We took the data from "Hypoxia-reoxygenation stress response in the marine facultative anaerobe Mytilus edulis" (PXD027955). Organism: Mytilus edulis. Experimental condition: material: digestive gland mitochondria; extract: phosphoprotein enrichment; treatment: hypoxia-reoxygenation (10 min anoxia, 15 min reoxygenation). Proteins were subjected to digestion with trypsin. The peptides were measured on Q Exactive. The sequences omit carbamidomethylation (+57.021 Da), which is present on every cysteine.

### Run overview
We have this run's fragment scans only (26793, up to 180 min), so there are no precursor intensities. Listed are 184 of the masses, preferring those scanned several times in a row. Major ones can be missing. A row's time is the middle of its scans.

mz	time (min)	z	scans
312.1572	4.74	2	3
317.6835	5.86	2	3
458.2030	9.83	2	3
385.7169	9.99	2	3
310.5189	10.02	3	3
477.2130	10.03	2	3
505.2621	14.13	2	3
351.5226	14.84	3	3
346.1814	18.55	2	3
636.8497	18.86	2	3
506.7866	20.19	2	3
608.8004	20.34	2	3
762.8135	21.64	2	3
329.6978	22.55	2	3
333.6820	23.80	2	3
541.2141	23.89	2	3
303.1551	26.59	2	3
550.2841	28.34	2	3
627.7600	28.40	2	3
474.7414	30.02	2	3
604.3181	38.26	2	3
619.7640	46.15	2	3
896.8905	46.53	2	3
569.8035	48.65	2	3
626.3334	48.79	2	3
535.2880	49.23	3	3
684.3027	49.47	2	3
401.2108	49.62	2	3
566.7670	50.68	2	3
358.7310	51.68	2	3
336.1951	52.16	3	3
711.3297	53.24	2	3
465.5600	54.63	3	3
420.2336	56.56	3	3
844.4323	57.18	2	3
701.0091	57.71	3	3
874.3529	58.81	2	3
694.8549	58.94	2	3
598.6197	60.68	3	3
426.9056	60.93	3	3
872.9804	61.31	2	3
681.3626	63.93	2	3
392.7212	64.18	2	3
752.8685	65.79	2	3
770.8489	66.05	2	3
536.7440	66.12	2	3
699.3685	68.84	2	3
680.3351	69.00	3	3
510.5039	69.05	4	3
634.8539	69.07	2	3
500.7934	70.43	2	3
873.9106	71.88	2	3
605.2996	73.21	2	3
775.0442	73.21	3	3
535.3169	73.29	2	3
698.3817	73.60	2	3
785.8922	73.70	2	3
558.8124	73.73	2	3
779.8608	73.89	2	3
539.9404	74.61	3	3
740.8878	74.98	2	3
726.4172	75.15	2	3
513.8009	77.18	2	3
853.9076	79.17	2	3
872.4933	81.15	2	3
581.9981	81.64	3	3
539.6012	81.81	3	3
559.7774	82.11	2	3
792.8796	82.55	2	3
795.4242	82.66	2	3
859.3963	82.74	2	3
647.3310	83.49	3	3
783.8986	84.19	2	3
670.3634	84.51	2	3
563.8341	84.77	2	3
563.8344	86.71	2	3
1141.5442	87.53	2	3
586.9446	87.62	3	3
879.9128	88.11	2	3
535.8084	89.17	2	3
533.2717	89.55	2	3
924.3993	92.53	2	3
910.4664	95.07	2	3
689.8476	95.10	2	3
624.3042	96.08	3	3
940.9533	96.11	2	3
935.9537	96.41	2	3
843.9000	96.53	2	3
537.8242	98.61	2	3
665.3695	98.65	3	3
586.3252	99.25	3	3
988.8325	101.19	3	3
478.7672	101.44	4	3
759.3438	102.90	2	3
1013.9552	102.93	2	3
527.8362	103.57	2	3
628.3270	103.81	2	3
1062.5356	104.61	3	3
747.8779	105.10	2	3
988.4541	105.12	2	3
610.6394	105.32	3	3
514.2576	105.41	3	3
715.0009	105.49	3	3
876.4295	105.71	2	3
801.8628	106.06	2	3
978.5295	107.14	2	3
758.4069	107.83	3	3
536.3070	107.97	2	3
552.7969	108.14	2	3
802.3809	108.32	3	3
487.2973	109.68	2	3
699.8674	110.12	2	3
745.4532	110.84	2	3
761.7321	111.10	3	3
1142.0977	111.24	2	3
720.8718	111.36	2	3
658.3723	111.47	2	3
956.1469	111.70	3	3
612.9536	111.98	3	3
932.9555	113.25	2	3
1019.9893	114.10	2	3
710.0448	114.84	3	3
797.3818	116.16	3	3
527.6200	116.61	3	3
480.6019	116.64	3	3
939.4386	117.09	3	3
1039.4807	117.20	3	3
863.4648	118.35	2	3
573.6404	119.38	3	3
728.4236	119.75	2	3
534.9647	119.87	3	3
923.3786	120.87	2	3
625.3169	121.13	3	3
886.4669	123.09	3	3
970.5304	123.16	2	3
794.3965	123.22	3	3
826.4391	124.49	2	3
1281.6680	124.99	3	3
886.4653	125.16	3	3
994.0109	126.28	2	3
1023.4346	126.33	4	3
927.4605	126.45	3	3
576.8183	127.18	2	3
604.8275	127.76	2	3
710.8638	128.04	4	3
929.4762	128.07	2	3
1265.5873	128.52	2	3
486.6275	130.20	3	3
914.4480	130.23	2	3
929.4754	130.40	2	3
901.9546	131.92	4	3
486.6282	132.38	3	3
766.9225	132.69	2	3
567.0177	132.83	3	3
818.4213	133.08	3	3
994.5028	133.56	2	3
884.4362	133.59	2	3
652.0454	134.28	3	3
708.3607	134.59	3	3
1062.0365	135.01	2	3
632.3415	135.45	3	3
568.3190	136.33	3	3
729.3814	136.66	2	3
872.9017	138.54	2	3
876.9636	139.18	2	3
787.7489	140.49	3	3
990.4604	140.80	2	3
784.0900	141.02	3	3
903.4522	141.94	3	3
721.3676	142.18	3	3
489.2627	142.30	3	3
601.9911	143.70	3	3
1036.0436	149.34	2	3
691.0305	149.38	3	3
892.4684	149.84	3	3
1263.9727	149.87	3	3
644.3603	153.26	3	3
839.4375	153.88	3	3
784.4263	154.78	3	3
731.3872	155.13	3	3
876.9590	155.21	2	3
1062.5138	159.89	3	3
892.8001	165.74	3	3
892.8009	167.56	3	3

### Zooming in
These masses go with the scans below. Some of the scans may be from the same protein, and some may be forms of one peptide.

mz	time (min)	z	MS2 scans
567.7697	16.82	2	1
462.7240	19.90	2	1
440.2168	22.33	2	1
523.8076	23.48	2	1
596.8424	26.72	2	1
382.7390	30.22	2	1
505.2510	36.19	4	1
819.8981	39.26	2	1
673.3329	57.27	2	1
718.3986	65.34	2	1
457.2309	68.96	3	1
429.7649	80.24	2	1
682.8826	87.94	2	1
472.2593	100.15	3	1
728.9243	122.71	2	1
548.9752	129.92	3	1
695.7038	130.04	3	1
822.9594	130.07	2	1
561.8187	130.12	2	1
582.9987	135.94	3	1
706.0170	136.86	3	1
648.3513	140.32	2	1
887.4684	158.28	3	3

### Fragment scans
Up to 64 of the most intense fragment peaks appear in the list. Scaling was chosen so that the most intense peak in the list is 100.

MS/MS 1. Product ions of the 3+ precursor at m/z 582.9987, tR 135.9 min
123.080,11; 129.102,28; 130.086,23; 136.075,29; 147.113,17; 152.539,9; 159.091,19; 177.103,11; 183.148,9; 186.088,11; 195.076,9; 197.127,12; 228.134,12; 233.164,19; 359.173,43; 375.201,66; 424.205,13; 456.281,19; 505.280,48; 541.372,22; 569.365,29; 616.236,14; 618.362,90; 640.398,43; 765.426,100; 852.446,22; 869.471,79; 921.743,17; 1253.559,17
Peak identities:
mz,ion
147.113,y1
505.280,y4
618.362,y5
765.426,y6
456.281,b4
569.365,b5
640.398,b6
869.471,b8
129.102,y1-H2O
130.086,y1-NH3
852.446,b8-NH3
541.372,a5
186.088,int AN
228.134,int IN
359.173,int INM
375.201,int FIN
Sequences that fit:
#1 KLDVLANDLFINMLK (near certain)
From: Fructose-1,6-bisphosphatase isozyme 2 (MEDL_37181, A0A8S3SR05)

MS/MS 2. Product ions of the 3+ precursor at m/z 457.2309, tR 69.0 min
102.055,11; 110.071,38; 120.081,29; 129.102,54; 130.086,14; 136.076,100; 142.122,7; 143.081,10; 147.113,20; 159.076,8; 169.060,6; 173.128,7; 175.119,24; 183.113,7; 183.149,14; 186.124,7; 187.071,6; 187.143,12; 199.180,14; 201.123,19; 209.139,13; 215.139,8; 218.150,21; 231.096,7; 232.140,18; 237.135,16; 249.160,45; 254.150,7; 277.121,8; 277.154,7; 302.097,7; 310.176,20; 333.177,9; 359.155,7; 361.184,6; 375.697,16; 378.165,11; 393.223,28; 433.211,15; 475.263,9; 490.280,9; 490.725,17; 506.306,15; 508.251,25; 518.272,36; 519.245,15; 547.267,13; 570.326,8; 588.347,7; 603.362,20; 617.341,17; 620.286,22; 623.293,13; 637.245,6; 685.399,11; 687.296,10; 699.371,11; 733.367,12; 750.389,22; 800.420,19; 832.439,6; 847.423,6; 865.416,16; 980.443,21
Peak identities:
mz,ion
175.119,y1
232.140,y2
361.184,y3
508.251,y4
750.389,y7
375.697,y7 2+
865.416,y8
433.211,y8 2+
980.443,y9
490.725,y9 2+
547.267,y10 2+
277.154,b2
620.286,b5
733.367,y7-NH3
249.160,a2
102.055,immonium E
120.081,immonium F
136.076,immonium Y
Sequences that fit:
#1 LYLDDGGKFEGR (likely)

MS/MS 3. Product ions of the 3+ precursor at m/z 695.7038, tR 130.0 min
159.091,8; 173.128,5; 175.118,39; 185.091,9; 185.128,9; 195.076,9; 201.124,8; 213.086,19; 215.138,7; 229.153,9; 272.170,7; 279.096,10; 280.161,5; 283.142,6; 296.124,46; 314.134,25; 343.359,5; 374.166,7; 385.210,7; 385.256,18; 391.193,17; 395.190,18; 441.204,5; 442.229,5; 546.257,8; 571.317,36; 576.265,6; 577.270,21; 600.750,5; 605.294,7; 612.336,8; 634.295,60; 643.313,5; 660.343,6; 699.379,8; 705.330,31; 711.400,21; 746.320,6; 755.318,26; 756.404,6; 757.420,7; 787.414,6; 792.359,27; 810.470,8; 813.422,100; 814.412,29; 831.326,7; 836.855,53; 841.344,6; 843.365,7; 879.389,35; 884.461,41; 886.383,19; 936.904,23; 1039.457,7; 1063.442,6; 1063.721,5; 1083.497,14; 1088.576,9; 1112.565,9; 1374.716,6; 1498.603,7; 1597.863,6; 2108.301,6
Peak identities:
mz,ion
229.153,y2
385.256,y3
571.317,y5
699.379,y6
756.404,y7
813.422,y8
884.461,y9
1112.565,y11
1374.716,y13
185.128,b2
385.210,b4
612.336,b7
711.400,b8
810.470,b9
1088.576,b11
Sequences that fit:
#1 LAAEVGAVVYDLAGGQGERPL (near certain)
From: Phosphoacetylglucosamine mutase (MEDL_64208, A0A8S3VCR9)

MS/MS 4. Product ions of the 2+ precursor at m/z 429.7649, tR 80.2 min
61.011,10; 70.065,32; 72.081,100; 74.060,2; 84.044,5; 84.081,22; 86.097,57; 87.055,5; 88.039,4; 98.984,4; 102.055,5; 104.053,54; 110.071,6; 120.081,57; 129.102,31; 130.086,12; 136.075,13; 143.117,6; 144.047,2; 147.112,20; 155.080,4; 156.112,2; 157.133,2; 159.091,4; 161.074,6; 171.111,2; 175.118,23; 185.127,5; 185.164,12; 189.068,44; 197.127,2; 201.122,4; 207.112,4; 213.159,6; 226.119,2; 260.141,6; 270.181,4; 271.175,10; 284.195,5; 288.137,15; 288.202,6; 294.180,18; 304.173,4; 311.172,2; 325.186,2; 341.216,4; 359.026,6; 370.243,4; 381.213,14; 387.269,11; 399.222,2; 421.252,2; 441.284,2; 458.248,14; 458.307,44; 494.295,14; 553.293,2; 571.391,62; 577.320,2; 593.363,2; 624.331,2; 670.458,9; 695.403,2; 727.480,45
Peak identities:
mz,ion
175.118,y1
288.202,y2
387.269,y3
458.307,y4
571.391,y5
670.458,y6
727.480,y7
189.068,b2
288.137,b3
271.175,y2-NH3
370.243,y3-NH3
441.284,y4-NH3
161.074,a2
260.141,a3
421.252,prec-NH3 2+
143.117,int AV-CO
157.133,int LA-CO
171.111,int AV
185.127,int LA
185.164,int VL-CO
213.159,int VL
270.181,int GVL
284.195,int VLA
341.216,int GVLA
72.081,immonium V
86.097,immonium L/I
104.053,immonium M
Sequences that fit:
#1 MGVLAVLR (near certain)
From: Phosphoacetylglucosamine mutase (MEDL_64208, A0A8S3VCR9)

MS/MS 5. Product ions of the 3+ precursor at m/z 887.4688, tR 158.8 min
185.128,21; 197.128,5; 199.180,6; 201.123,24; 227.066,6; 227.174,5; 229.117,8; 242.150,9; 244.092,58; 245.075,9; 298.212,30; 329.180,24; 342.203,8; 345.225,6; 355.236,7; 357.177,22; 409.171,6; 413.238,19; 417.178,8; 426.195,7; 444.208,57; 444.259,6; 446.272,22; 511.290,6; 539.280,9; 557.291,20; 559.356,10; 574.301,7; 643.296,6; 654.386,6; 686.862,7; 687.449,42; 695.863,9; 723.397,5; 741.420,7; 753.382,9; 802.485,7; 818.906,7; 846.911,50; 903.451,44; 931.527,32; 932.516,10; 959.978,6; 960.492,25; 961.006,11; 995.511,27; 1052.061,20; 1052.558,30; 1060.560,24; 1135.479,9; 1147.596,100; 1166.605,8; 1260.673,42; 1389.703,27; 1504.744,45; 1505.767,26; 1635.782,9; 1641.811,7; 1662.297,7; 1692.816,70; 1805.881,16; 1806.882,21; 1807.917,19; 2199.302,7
Peak identities: -
Sequences that fit: none found

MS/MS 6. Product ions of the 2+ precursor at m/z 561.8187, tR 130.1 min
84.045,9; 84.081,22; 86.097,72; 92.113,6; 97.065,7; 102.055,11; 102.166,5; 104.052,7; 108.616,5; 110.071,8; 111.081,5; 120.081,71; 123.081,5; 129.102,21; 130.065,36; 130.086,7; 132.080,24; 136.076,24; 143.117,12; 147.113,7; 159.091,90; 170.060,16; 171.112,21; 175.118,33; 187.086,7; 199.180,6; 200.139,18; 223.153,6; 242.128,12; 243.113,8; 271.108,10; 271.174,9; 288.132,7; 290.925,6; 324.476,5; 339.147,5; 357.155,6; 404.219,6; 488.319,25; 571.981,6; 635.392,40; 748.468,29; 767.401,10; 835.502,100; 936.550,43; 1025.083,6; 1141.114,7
Peak identities:
mz,ion
175.118,y1
488.319,y4
635.392,y5
748.468,y6
835.502,y7
936.550,y8
288.132,b2
271.174,y2-NH3
357.155,b3-H2O
86.097,immonium L/I
120.081,immonium F
159.091,immonium W
Sequences that fit:
#1 WTSLFSLLR (near certain)
From: Peroxiredoxin-like 2A (MEDL_51587, A0A8S3U1M0)

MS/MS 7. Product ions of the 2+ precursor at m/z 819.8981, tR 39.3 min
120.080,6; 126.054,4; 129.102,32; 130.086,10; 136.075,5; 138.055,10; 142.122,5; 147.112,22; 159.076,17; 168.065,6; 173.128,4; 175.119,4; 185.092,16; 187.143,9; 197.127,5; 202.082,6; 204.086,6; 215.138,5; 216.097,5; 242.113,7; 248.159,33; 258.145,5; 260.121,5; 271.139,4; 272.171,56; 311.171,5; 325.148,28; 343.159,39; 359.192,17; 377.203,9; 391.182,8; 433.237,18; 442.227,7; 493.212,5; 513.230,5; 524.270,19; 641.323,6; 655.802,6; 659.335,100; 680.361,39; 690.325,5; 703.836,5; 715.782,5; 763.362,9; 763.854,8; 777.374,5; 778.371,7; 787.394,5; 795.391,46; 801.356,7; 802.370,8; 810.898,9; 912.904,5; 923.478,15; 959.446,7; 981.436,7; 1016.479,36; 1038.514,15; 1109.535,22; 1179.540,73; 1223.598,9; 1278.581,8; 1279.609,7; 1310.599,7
Peak identities:
mz,ion
147.112,y1
433.237,y4
659.335,y6
959.446,y8
1016.479,y9
1179.540,y10
1278.581,y11
690.325,y12 2+
159.076,b2
260.121,b3
129.102,y1-H2O
130.086,y1-NH3
258.145,y2-NH3
641.323,y6-H2O
778.371,y7-H2O
242.113,b3-H2O
343.159,b4-H2O
442.227,b5-H2O
810.898,prec-H2O 2+
513.230,int PETGQ
136.075,immonium Y
Sequences that fit:
#1 SATTVYGYHPETGQK (very likely)
From: FLAD1 (MEDL_49640, A0A8S3U0L2)

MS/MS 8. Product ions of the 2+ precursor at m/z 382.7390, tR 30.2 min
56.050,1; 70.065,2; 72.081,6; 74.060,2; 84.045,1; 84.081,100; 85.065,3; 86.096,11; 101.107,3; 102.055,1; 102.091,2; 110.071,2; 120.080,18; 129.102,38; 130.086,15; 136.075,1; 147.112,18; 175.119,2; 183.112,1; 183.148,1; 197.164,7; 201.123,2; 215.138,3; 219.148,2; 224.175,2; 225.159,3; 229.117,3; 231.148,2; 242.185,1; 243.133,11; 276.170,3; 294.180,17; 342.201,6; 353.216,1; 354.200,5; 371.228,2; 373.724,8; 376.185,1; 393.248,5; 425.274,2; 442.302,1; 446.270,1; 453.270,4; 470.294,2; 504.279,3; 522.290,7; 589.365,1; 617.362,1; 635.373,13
Peak identities:
mz,ion
147.112,y1
294.180,y2
393.248,y3
201.123,b2
371.228,b4
470.294,b5
617.362,b6
129.102,y1-H2O
130.086,y1-NH3
276.170,y2-H2O
183.112,b2-H2O
353.216,b4-H2O
442.302,a5
589.365,a6
373.724,prec-NH3 2+
72.081,immonium V
84.081,immonium K-NH3
86.096,immonium L/I
101.107,immonium K
120.080,immonium F
Sequences that fit:
#1 ISVAVFK selected as M+1 (likely)

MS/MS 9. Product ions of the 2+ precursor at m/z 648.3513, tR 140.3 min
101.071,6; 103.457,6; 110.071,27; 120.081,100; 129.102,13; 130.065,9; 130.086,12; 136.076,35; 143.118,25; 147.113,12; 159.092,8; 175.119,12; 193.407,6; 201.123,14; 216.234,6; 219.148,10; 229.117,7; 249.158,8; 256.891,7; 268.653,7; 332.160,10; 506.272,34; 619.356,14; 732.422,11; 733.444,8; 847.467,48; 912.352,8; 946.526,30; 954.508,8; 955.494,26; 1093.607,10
Peak identities:
mz,ion
175.119,y1
506.272,y4
619.356,y5
847.467,y7
1093.607,y9
332.160,b3-H2O
201.123,int DL-CO
229.117,int DL
120.081,immonium F
Sequences that fit:
#1 TTFVDLLPFSR (near certain)
From: Cytochrome P450 (MEDL_28191, A0A8S3S5J1)

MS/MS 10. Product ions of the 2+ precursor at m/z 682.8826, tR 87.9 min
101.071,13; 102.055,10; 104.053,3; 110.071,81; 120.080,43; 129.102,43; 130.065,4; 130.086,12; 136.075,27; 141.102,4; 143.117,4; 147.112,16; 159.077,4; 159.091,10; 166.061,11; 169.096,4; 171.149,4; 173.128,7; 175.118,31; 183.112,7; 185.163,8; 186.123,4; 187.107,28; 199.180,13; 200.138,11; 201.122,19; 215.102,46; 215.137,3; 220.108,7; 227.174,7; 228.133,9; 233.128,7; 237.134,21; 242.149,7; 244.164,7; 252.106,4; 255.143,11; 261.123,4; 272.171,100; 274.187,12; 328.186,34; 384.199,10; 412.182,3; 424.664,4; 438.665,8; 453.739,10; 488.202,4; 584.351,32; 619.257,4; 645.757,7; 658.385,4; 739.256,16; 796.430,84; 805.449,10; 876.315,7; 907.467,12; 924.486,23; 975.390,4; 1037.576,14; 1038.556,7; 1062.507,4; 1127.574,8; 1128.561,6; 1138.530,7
Peak identities:
mz,ion
175.118,y1
272.171,y2
584.351,y5
796.430,y7
924.486,y8
1037.576,y9
215.102,b2
328.186,b3
255.143,y2-NH3
907.467,y8-NH3
453.739,y8-H2O 2+
187.107,a2
199.180,int LL-CO
227.174,int LL
242.149,int LQ
412.182,int QPDA
101.071,immonium Q
Sequences that fit:
#1 DVLLQPDAQIPR (near certain)
From: TBC1 domain family member 15 (MEDL_55396, A0A8S3UA78)

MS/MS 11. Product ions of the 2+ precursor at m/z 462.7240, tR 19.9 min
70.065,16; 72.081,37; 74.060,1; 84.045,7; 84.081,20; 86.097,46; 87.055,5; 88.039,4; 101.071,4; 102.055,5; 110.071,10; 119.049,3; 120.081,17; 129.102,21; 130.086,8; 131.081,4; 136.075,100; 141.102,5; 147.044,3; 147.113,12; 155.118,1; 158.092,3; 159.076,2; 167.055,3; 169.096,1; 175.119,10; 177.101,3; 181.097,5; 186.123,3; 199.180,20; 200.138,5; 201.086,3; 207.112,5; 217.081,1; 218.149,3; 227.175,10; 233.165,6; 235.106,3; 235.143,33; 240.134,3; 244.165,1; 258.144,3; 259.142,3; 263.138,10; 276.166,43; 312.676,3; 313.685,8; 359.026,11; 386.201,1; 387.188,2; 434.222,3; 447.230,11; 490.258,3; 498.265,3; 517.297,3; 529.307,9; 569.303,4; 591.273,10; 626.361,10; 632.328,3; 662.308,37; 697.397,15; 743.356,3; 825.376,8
Peak identities:
mz,ion
175.119,y1
276.166,y2
591.273,y5
662.308,y6
825.376,y7
263.138,b2
158.092,y1-NH3
259.142,y2-NH3
235.143,a2
201.086,int AE
207.112,int YA-CO
217.081,int DT
235.106,int YA
72.081,immonium V
74.060,immonium T
84.045,immonium E-H2O
88.039,immonium D
102.055,immonium E
136.075,immonium Y
Sequences that fit:
#1 VYAEADTR (near certain)
From: Phosphoacetylglucosamine mutase (MEDL_64208, A0A8S3VCR9)

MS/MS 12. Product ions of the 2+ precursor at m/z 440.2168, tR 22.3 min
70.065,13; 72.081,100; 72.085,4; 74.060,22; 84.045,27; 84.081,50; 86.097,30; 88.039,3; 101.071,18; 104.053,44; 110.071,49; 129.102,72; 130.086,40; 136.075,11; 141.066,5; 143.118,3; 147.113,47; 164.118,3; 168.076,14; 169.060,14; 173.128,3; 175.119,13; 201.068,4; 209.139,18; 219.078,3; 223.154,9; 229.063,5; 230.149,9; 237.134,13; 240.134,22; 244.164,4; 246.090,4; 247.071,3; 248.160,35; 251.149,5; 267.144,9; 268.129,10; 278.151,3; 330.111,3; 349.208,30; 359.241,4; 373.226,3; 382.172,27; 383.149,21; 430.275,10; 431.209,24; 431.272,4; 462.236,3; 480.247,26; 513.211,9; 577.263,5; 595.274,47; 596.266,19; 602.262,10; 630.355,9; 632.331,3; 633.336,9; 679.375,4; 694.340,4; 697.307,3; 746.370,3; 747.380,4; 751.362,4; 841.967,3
Peak identities:
mz,ion
147.113,y1
248.160,y2
349.208,y3
480.247,y4
595.274,y5
694.340,y6
751.362,y7
129.102,y1-H2O
130.086,y1-NH3
230.149,y2-H2O
462.236,y4-H2O
577.263,y5-H2O
168.076,b2-H2O
169.060,b2-NH3
267.144,b3-H2O
268.129,b3-NH3
382.172,b4-H2O
513.211,b5-H2O
101.071,a1
431.209,prec-H2O 2+
72.081,immonium V
74.060,immonium T
84.045,immonium Q-NH3
84.081,immonium K-NH3
88.039,immonium D
104.053,immonium M
Sequences that fit:
#1 QGVDMTTK (near certain)
From: RAB10 (MEDL_33036, A0A8S3SSB2)

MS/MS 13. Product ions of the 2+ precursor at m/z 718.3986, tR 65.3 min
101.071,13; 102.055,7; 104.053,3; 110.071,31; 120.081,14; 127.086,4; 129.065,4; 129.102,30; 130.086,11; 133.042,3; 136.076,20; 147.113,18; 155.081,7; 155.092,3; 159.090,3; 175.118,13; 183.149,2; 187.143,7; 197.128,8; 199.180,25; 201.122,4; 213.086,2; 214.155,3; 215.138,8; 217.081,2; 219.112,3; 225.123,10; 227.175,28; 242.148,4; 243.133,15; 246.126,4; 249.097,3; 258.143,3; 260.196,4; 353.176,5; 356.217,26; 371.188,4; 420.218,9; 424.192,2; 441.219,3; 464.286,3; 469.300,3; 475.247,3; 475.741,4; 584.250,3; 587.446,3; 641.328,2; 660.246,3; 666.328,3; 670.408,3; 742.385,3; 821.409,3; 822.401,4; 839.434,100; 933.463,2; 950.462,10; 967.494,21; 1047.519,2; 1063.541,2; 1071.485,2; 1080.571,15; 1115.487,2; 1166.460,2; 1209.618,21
Peak identities:
mz,ion
175.118,y1
441.219,y3
641.328,y5
742.385,y6
839.434,y7
420.218,y7 2+
967.494,y8
1080.571,y9
1209.618,y10
227.175,b2
356.217,b3
469.300,b4
424.192,y3-NH3
822.401,y7-NH3
950.462,y8-NH3
475.247,y8-H2O 2+
475.741,y8-NH3 2+
1063.541,y9-NH3
199.180,a2
201.122,int SL
214.155,int LQ-CO
215.138,int LE-CO
225.123,int LE-H2O
242.148,int LQ
243.133,int LE
101.071,immonium Q
102.055,immonium E
110.071,immonium H
Sequences that fit:
#1 ILELQPTSLHER (near certain)
From: Fructose-1,6-bisphosphatase isozyme 2 (MEDL_37181, A0A8S3SR05)

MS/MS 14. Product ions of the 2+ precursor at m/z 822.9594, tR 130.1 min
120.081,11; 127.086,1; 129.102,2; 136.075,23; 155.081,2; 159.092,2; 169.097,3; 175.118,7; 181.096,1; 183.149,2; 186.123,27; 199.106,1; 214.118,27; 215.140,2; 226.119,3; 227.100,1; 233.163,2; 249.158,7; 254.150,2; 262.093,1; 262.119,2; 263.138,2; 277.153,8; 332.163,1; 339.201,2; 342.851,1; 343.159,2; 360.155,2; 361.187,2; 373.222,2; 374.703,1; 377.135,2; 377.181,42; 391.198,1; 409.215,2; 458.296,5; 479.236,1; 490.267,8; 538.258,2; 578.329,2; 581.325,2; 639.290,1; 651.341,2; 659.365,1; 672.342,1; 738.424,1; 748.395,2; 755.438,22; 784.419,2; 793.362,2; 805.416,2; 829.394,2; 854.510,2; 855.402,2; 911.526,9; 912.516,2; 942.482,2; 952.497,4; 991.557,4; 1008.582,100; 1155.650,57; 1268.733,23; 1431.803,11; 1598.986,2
Peak identities:
mz,ion
175.118,y1
755.438,y6
854.510,y7
911.526,y8
1008.582,y9
1155.650,y10
578.329,y10 2+
1268.733,y11
1431.803,y12
214.118,b2
377.181,b3
490.267,b4
991.557,y9-NH3
360.155,b3-NH3
186.123,a2
127.086,int PG-CO
155.081,int PG
226.119,int PQ
249.158,int YI-CO
254.150,int PGV
263.138,int VY
277.153,int YI
339.201,int PQL
581.325,int PQLLE
120.081,immonium F
136.075,immonium Y
Sequences that fit:
#1 NVYIFPGVPQLLER (near certain)
From: FLAD1 (MEDL_49640, A0A8S3U0L2)

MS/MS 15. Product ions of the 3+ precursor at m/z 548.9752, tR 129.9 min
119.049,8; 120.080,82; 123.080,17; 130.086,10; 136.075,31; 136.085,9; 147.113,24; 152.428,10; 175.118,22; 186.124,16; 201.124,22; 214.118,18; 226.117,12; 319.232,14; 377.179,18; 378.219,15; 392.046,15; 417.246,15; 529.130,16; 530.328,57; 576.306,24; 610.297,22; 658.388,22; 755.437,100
The same neutral mass as scan 14, at another charge and at about the same time. The peaks in common include scan 14's b2, b3, y1 and y6.
Peak identities:
mz,ion
175.118,y1
417.246,y3
530.328,y4
658.388,y5
755.437,y6
378.219,y6 2+
214.118,b2
377.179,b3
186.124,a2
226.117,int PQ
120.080,immonium F
136.075,immonium Y
Sequences that fit:
#1 NVYIFPGVPQLLER (near certain)
From: FLAD1 (MEDL_49640, A0A8S3U0L2)

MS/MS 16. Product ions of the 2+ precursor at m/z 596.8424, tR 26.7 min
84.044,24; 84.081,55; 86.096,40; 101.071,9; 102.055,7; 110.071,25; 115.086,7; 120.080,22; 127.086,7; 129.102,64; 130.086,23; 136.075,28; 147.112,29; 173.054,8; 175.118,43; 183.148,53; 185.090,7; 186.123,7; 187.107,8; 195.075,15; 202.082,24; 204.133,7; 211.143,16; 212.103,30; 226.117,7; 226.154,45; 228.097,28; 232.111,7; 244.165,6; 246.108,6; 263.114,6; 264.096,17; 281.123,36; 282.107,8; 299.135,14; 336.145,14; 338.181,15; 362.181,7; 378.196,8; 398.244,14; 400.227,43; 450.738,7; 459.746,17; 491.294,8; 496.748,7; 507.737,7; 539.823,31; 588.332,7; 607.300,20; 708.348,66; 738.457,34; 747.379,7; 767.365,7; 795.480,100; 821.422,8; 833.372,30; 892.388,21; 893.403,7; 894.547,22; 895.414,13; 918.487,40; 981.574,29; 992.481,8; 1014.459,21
Peak identities:
mz,ion
175.118,y1
400.227,y3
738.457,y6
795.480,y7
398.244,y7 2+
894.547,y8
981.574,y9
491.294,y9 2+
539.823,y10 2+
212.103,b2
299.135,b3
195.075,b2-NH3
281.123,b3-H2O
282.107,b3-NH3
588.332,prec-NH3 2+
84.044,immonium Q-NH3
84.081,immonium K-NH3
86.096,immonium L/I
101.071,immonium Q
Sequences that fit:
#1 NPSVGPLKPQR (near certain)
From: PACSIN (MEDL_31775, A0A8S3SMM5)

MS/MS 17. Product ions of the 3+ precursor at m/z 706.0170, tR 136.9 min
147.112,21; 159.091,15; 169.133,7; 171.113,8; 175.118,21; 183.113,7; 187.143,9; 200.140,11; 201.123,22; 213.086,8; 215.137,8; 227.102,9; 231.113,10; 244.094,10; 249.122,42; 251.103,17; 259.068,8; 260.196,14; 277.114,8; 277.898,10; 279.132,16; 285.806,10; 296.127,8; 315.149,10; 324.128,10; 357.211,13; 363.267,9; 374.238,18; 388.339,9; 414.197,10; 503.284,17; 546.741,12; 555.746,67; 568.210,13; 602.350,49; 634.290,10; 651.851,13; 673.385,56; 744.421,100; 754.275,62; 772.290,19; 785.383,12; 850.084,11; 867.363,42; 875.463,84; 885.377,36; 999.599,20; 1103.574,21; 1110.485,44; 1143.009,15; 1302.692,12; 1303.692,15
Peak identities:
mz,ion
147.112,y1
260.196,y2
374.238,y3
503.284,y4
602.350,y5
673.385,y6
744.421,y7
875.463,y8
1103.574,y10
277.114,b2
772.290,b7
885.377,b8
357.211,y3-NH3
568.210,b5-H2O
754.275,b7-H2O
867.363,b8-H2O
1110.485,b10-H2O
555.746,b10-H2O 2+
249.122,a2
171.113,int AV
244.094,int EN
324.128,int DHA
414.197,int AVEN
Sequences that fit:
#1 EFGDHADLKDIMAAVENIK (near certain)
From: Peroxiredoxin-like 2A (MEDL_51587, A0A8S3U1M0)

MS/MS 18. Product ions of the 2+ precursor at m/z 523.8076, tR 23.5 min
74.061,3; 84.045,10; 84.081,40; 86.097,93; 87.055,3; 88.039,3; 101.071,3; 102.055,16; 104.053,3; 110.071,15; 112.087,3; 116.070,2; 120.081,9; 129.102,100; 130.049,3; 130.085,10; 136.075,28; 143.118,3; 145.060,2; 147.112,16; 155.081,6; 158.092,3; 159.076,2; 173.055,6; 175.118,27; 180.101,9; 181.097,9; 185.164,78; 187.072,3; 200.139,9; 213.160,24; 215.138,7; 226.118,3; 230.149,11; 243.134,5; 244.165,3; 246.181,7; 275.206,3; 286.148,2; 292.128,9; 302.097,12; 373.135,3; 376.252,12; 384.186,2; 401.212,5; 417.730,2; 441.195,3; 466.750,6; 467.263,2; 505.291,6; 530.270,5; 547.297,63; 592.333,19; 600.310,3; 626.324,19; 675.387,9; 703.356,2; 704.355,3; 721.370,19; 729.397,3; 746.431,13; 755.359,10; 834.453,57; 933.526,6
Peak identities:
mz,ion
147.112,y1
275.206,y2
376.252,y3
505.291,y4
592.333,y5
721.370,y6
834.453,y7
417.730,y7 2+
933.526,y8
467.263,y8 2+
213.160,b2
129.102,y1-H2O
130.085,y1-NH3
703.356,y6-H2O
704.355,y6-NH3
185.164,a2
215.138,int LE-CO
230.149,int TK
243.134,int LE
74.061,immonium T
84.045,immonium E-H2O
84.081,immonium K-NH3
86.097,immonium L/I
102.055,immonium E
Sequences that fit:
#1 LVLESETKK (near certain)
From: FLAD1 (MEDL_49640, A0A8S3U0L2)

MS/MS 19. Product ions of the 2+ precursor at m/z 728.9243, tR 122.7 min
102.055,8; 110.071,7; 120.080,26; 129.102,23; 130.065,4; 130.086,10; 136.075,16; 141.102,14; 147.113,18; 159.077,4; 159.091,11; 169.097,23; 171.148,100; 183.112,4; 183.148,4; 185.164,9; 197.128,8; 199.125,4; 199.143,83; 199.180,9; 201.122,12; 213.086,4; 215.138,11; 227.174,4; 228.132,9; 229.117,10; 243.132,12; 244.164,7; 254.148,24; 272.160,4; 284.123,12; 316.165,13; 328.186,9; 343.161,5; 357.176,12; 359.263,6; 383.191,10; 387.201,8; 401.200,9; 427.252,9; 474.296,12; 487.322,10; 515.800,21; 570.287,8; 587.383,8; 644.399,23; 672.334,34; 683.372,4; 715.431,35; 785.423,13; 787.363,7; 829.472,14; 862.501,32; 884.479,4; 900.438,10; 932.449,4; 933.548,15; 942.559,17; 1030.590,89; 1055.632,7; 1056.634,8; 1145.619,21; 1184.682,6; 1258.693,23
Peak identities:
mz,ion
147.113,y1
359.263,y3
474.296,y4
587.383,y5
644.399,y6
715.431,y7
862.501,y8
933.548,y9
1030.590,y10
515.800,y10 2+
1145.619,y11
1258.693,y12
199.143,b2
427.252,b4
129.102,y1-H2O
130.086,y1-NH3
171.148,a2
141.102,int PA-CO
169.097,int PA
201.122,int LD-CO
213.086,int DP
229.117,int LD
284.123,int DPA
316.165,int PAF
328.186,int VLD
357.176,int AGLD
387.201,int PAFA
120.080,immonium F
Sequences that fit:
#1 VVLDPAFAGLDIVK (near certain)
From: sphinganine-1-phosphate aldolase (MEDL_7266, A0A8S3QE47)

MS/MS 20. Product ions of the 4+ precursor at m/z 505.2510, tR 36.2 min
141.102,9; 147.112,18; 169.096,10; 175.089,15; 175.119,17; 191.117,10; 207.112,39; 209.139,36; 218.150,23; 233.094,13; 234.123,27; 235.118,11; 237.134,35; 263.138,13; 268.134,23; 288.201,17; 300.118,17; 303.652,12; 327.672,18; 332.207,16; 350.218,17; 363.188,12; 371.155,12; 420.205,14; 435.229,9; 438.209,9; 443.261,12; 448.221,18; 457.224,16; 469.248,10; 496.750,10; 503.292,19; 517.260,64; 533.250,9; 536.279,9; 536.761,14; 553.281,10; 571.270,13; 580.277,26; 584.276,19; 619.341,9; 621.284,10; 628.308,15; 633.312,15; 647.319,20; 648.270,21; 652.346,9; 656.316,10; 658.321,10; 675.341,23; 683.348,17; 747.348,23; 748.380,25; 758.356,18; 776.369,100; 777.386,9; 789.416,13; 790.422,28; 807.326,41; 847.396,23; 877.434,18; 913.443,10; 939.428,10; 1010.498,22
Peak identities:
mz,ion
175.119,y1
503.292,y4
675.341,y6
913.443,y8
457.224,y8 2+
1010.498,y9
633.312,y12 2+
438.209,b4
758.356,b15 2+
658.321,y6-NH3
448.221,y8-H2O 2+
496.750,y9-H2O 2+
Sequences that fit:
#1 HKGDFPAPASPHTGDTLNR (very likely)
From: PACSIN (MEDL_31775, A0A8S3SMM5)

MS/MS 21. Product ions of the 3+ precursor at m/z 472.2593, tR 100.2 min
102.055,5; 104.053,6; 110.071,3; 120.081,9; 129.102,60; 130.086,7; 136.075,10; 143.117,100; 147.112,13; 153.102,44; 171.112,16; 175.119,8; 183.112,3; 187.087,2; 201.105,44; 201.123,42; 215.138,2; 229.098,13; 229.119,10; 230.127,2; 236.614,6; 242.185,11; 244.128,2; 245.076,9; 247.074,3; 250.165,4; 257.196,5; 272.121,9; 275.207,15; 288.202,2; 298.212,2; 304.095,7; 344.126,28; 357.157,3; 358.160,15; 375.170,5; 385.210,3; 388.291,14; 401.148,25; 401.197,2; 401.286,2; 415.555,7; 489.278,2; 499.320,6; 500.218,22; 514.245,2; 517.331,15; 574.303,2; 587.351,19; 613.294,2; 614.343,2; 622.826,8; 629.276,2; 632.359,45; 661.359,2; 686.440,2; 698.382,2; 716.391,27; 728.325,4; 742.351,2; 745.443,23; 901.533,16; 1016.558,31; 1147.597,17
Peak identities:
mz,ion
147.112,y1
275.207,y2
388.291,y3
517.331,y4
632.359,y5
745.443,y6
901.533,y8
1016.558,y9
1147.597,y10
574.303,y10 2+
622.826,y11 2+
415.555,y11 3+
171.112,b2
129.102,y1-H2O
130.086,y1-NH3
257.196,y2-H2O
499.320,y4-H2O
250.165,y4-H2O 2+
614.343,y5-H2O
153.102,b2-H2O
143.117,a2
201.105,int PM-CO
201.123,int ID-CO
229.098,int PM
229.119,int ID
242.185,int LK
245.076,int DE
247.074,int MD
272.121,int DGV
304.095,int MDG
344.126,int PMD
358.160,int IDE
385.210,int DGVI
401.148,int PMDG
500.218,int PMDGV
102.055,immonium E
104.053,immonium M
Sequences that fit:
#1 GLPMDGVIDELKK (near certain)
From: sphinganine-1-phosphate aldolase (MEDL_7266, A0A8S3QE47)

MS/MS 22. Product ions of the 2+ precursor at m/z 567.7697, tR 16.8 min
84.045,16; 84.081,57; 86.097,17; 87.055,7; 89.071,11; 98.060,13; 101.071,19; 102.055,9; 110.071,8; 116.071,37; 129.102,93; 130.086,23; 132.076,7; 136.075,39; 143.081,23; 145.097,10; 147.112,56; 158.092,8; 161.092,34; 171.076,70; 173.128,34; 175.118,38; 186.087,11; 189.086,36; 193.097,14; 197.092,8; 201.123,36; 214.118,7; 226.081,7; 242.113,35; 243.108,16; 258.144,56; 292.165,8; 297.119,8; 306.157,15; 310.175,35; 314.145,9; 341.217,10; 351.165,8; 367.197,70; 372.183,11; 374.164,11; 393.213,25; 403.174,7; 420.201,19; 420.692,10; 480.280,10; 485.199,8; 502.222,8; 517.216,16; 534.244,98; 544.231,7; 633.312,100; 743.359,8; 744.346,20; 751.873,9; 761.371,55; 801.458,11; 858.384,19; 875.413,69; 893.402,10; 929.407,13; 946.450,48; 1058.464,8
Peak identities:
mz,ion
175.118,y1
306.157,y2
420.201,y3
534.244,y4
633.312,y5
761.371,y6
875.413,y7
946.450,y8
189.086,b2
374.164,b4
502.222,b5
158.092,y1-NH3
403.174,y3-NH3
517.216,y4-NH3
744.346,y6-NH3
858.384,y7-NH3
171.076,b2-H2O
242.113,b3-H2O
485.199,b5-NH3
161.092,a2
186.087,int AN
214.118,int VN
243.108,int NQ
314.145,int ANQ
84.045,immonium Q-NH3
87.055,immonium N
101.071,immonium Q
Sequences that fit:
#1 STANQVNNMR (near certain)
From: PACSIN (MEDL_31775, A0A8S3SMM5)

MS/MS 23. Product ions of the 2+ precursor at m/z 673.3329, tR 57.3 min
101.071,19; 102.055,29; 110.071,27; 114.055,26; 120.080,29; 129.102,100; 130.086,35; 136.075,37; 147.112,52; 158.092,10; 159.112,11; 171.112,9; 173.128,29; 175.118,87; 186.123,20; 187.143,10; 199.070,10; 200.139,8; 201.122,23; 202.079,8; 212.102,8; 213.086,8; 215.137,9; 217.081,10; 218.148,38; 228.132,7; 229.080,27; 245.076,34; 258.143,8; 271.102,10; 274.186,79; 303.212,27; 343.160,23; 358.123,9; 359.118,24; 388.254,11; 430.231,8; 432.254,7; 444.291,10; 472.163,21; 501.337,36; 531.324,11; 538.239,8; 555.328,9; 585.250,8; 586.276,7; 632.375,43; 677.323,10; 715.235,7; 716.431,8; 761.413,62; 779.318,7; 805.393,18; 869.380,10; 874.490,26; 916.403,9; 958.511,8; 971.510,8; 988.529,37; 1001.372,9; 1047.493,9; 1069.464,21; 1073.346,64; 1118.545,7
Peak identities:
mz,ion
175.118,y1
303.212,y2
432.254,y3
531.324,y4
632.375,y5
761.413,y6
874.490,y7
988.529,y8
114.055,b1
229.080,b2
358.123,b3
472.163,b4
585.250,b5
586.276,b10 2+
158.092,y1-NH3
971.510,y8-NH3
359.118,int DEN
102.055,immonium E
Sequences that fit:
#1 (ac)-ADENLETVEKR (near certain)
From: DCTN3 (MEDL_37441, A0A8S3SUE6)

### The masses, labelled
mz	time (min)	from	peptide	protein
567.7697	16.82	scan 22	STANQVNNMR	PACSIN (A0A8S3SMM5)
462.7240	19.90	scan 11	VYAEADTR	Phosphoacetylglucosamine mutase (A0A8S3VCR9)
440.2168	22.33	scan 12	QGVDMTTK	RAB10 (A0A8S3SSB2)
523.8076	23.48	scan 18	LVLESETKK	FLAD1 (A0A8S3U0L2)
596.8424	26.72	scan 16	NPSVGPLKPQR	PACSIN (A0A8S3SMM5)
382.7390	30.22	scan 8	ISVAVFK selected as M+1 (uncertain)	-
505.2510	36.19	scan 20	HKGDFPAPASPHTGDTLNR	PACSIN (A0A8S3SMM5)
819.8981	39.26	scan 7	SATTVYGYHPETGQK	FLAD1 (A0A8S3U0L2)
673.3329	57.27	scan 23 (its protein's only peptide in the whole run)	(ac)-ADENLETVEKR	DCTN3 (A0A8S3SUE6) (rests on one peptide)
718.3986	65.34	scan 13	ILELQPTSLHER	Fructose-1,6-bisphosphatase isozyme 2 (A0A8S3SR05)
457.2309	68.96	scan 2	LYLDDGGKFEGR (uncertain)	-
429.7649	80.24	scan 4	MGVLAVLR	Phosphoacetylglucosamine mutase (A0A8S3VCR9)
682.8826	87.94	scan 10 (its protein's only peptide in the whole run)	DVLLQPDAQIPR	TBC1 domain family member 15 (A0A8S3UA78) (rests on one peptide)
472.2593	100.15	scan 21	GLPMDGVIDELKK	sphinganine-1-phosphate aldolase (A0A8S3QE47)
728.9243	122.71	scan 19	VVLDPAFAGLDIVK	sphinganine-1-phosphate aldolase (A0A8S3QE47)
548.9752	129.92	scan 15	NVYIFPGVPQLLER	FLAD1 (A0A8S3U0L2)
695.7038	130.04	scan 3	LAAEVGAVVYDLAGGQGERPL	Phosphoacetylglucosamine mutase (A0A8S3VCR9)
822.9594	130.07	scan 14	NVYIFPGVPQLLER	FLAD1 (A0A8S3U0L2)
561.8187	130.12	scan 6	WTSLFSLLR	Peroxiredoxin-like 2A (A0A8S3U1M0)
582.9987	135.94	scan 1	KLDVLANDLFINMLK	Fructose-1,6-bisphosphatase isozyme 2 (A0A8S3SR05)
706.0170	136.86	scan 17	EFGDHADLKDIMAAVENIK	Peroxiredoxin-like 2A (A0A8S3U1M0)
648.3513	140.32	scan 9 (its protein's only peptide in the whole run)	TTFVDLLPFSR	Cytochrome P450 (A0A8S3S5J1) (rests on one peptide)
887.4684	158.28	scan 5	no label	-

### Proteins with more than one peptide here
- Scans 1 and 13: 2 peptides of Fructose-1,6-bisphosphatase isozyme 2 (MEDL_37181, A0A8S3SR05). These scans cover residues 76-90 and 305-316 of its 338 residues.
- Scans 3, 4 and 11: 3 peptides of Phosphoacetylglucosamine mutase (MEDL_64208, A0A8S3VCR9). These scans cover residues 94-101, 558-565 and 571-591 of its 591 residues.
- Scans 6 and 17: 2 peptides of Peroxiredoxin-like 2A (MEDL_51587, A0A8S3U1M0). These scans cover residues 96-104 and 151-169 of its 171 residues.
- Scans 7, 14, 15 and 18: 3 peptides of FLAD1 (MEDL_49640, A0A8S3U0L2). These scans cover residues 127-141, 151-164 and 226-234 of its 298 residues.
- Scans 16, 20 and 22: 3 peptides of PACSIN (MEDL_31775, A0A8S3SMM5). These scans cover residues 157-166, 322-340 and 364-374 of its 580 residues.
- Scans 19 and 21: 2 peptides of sphinganine-1-phosphate aldolase (MEDL_7266, A0A8S3QE47). These scans cover residues 7-20 and 112-124 of its 545 residues.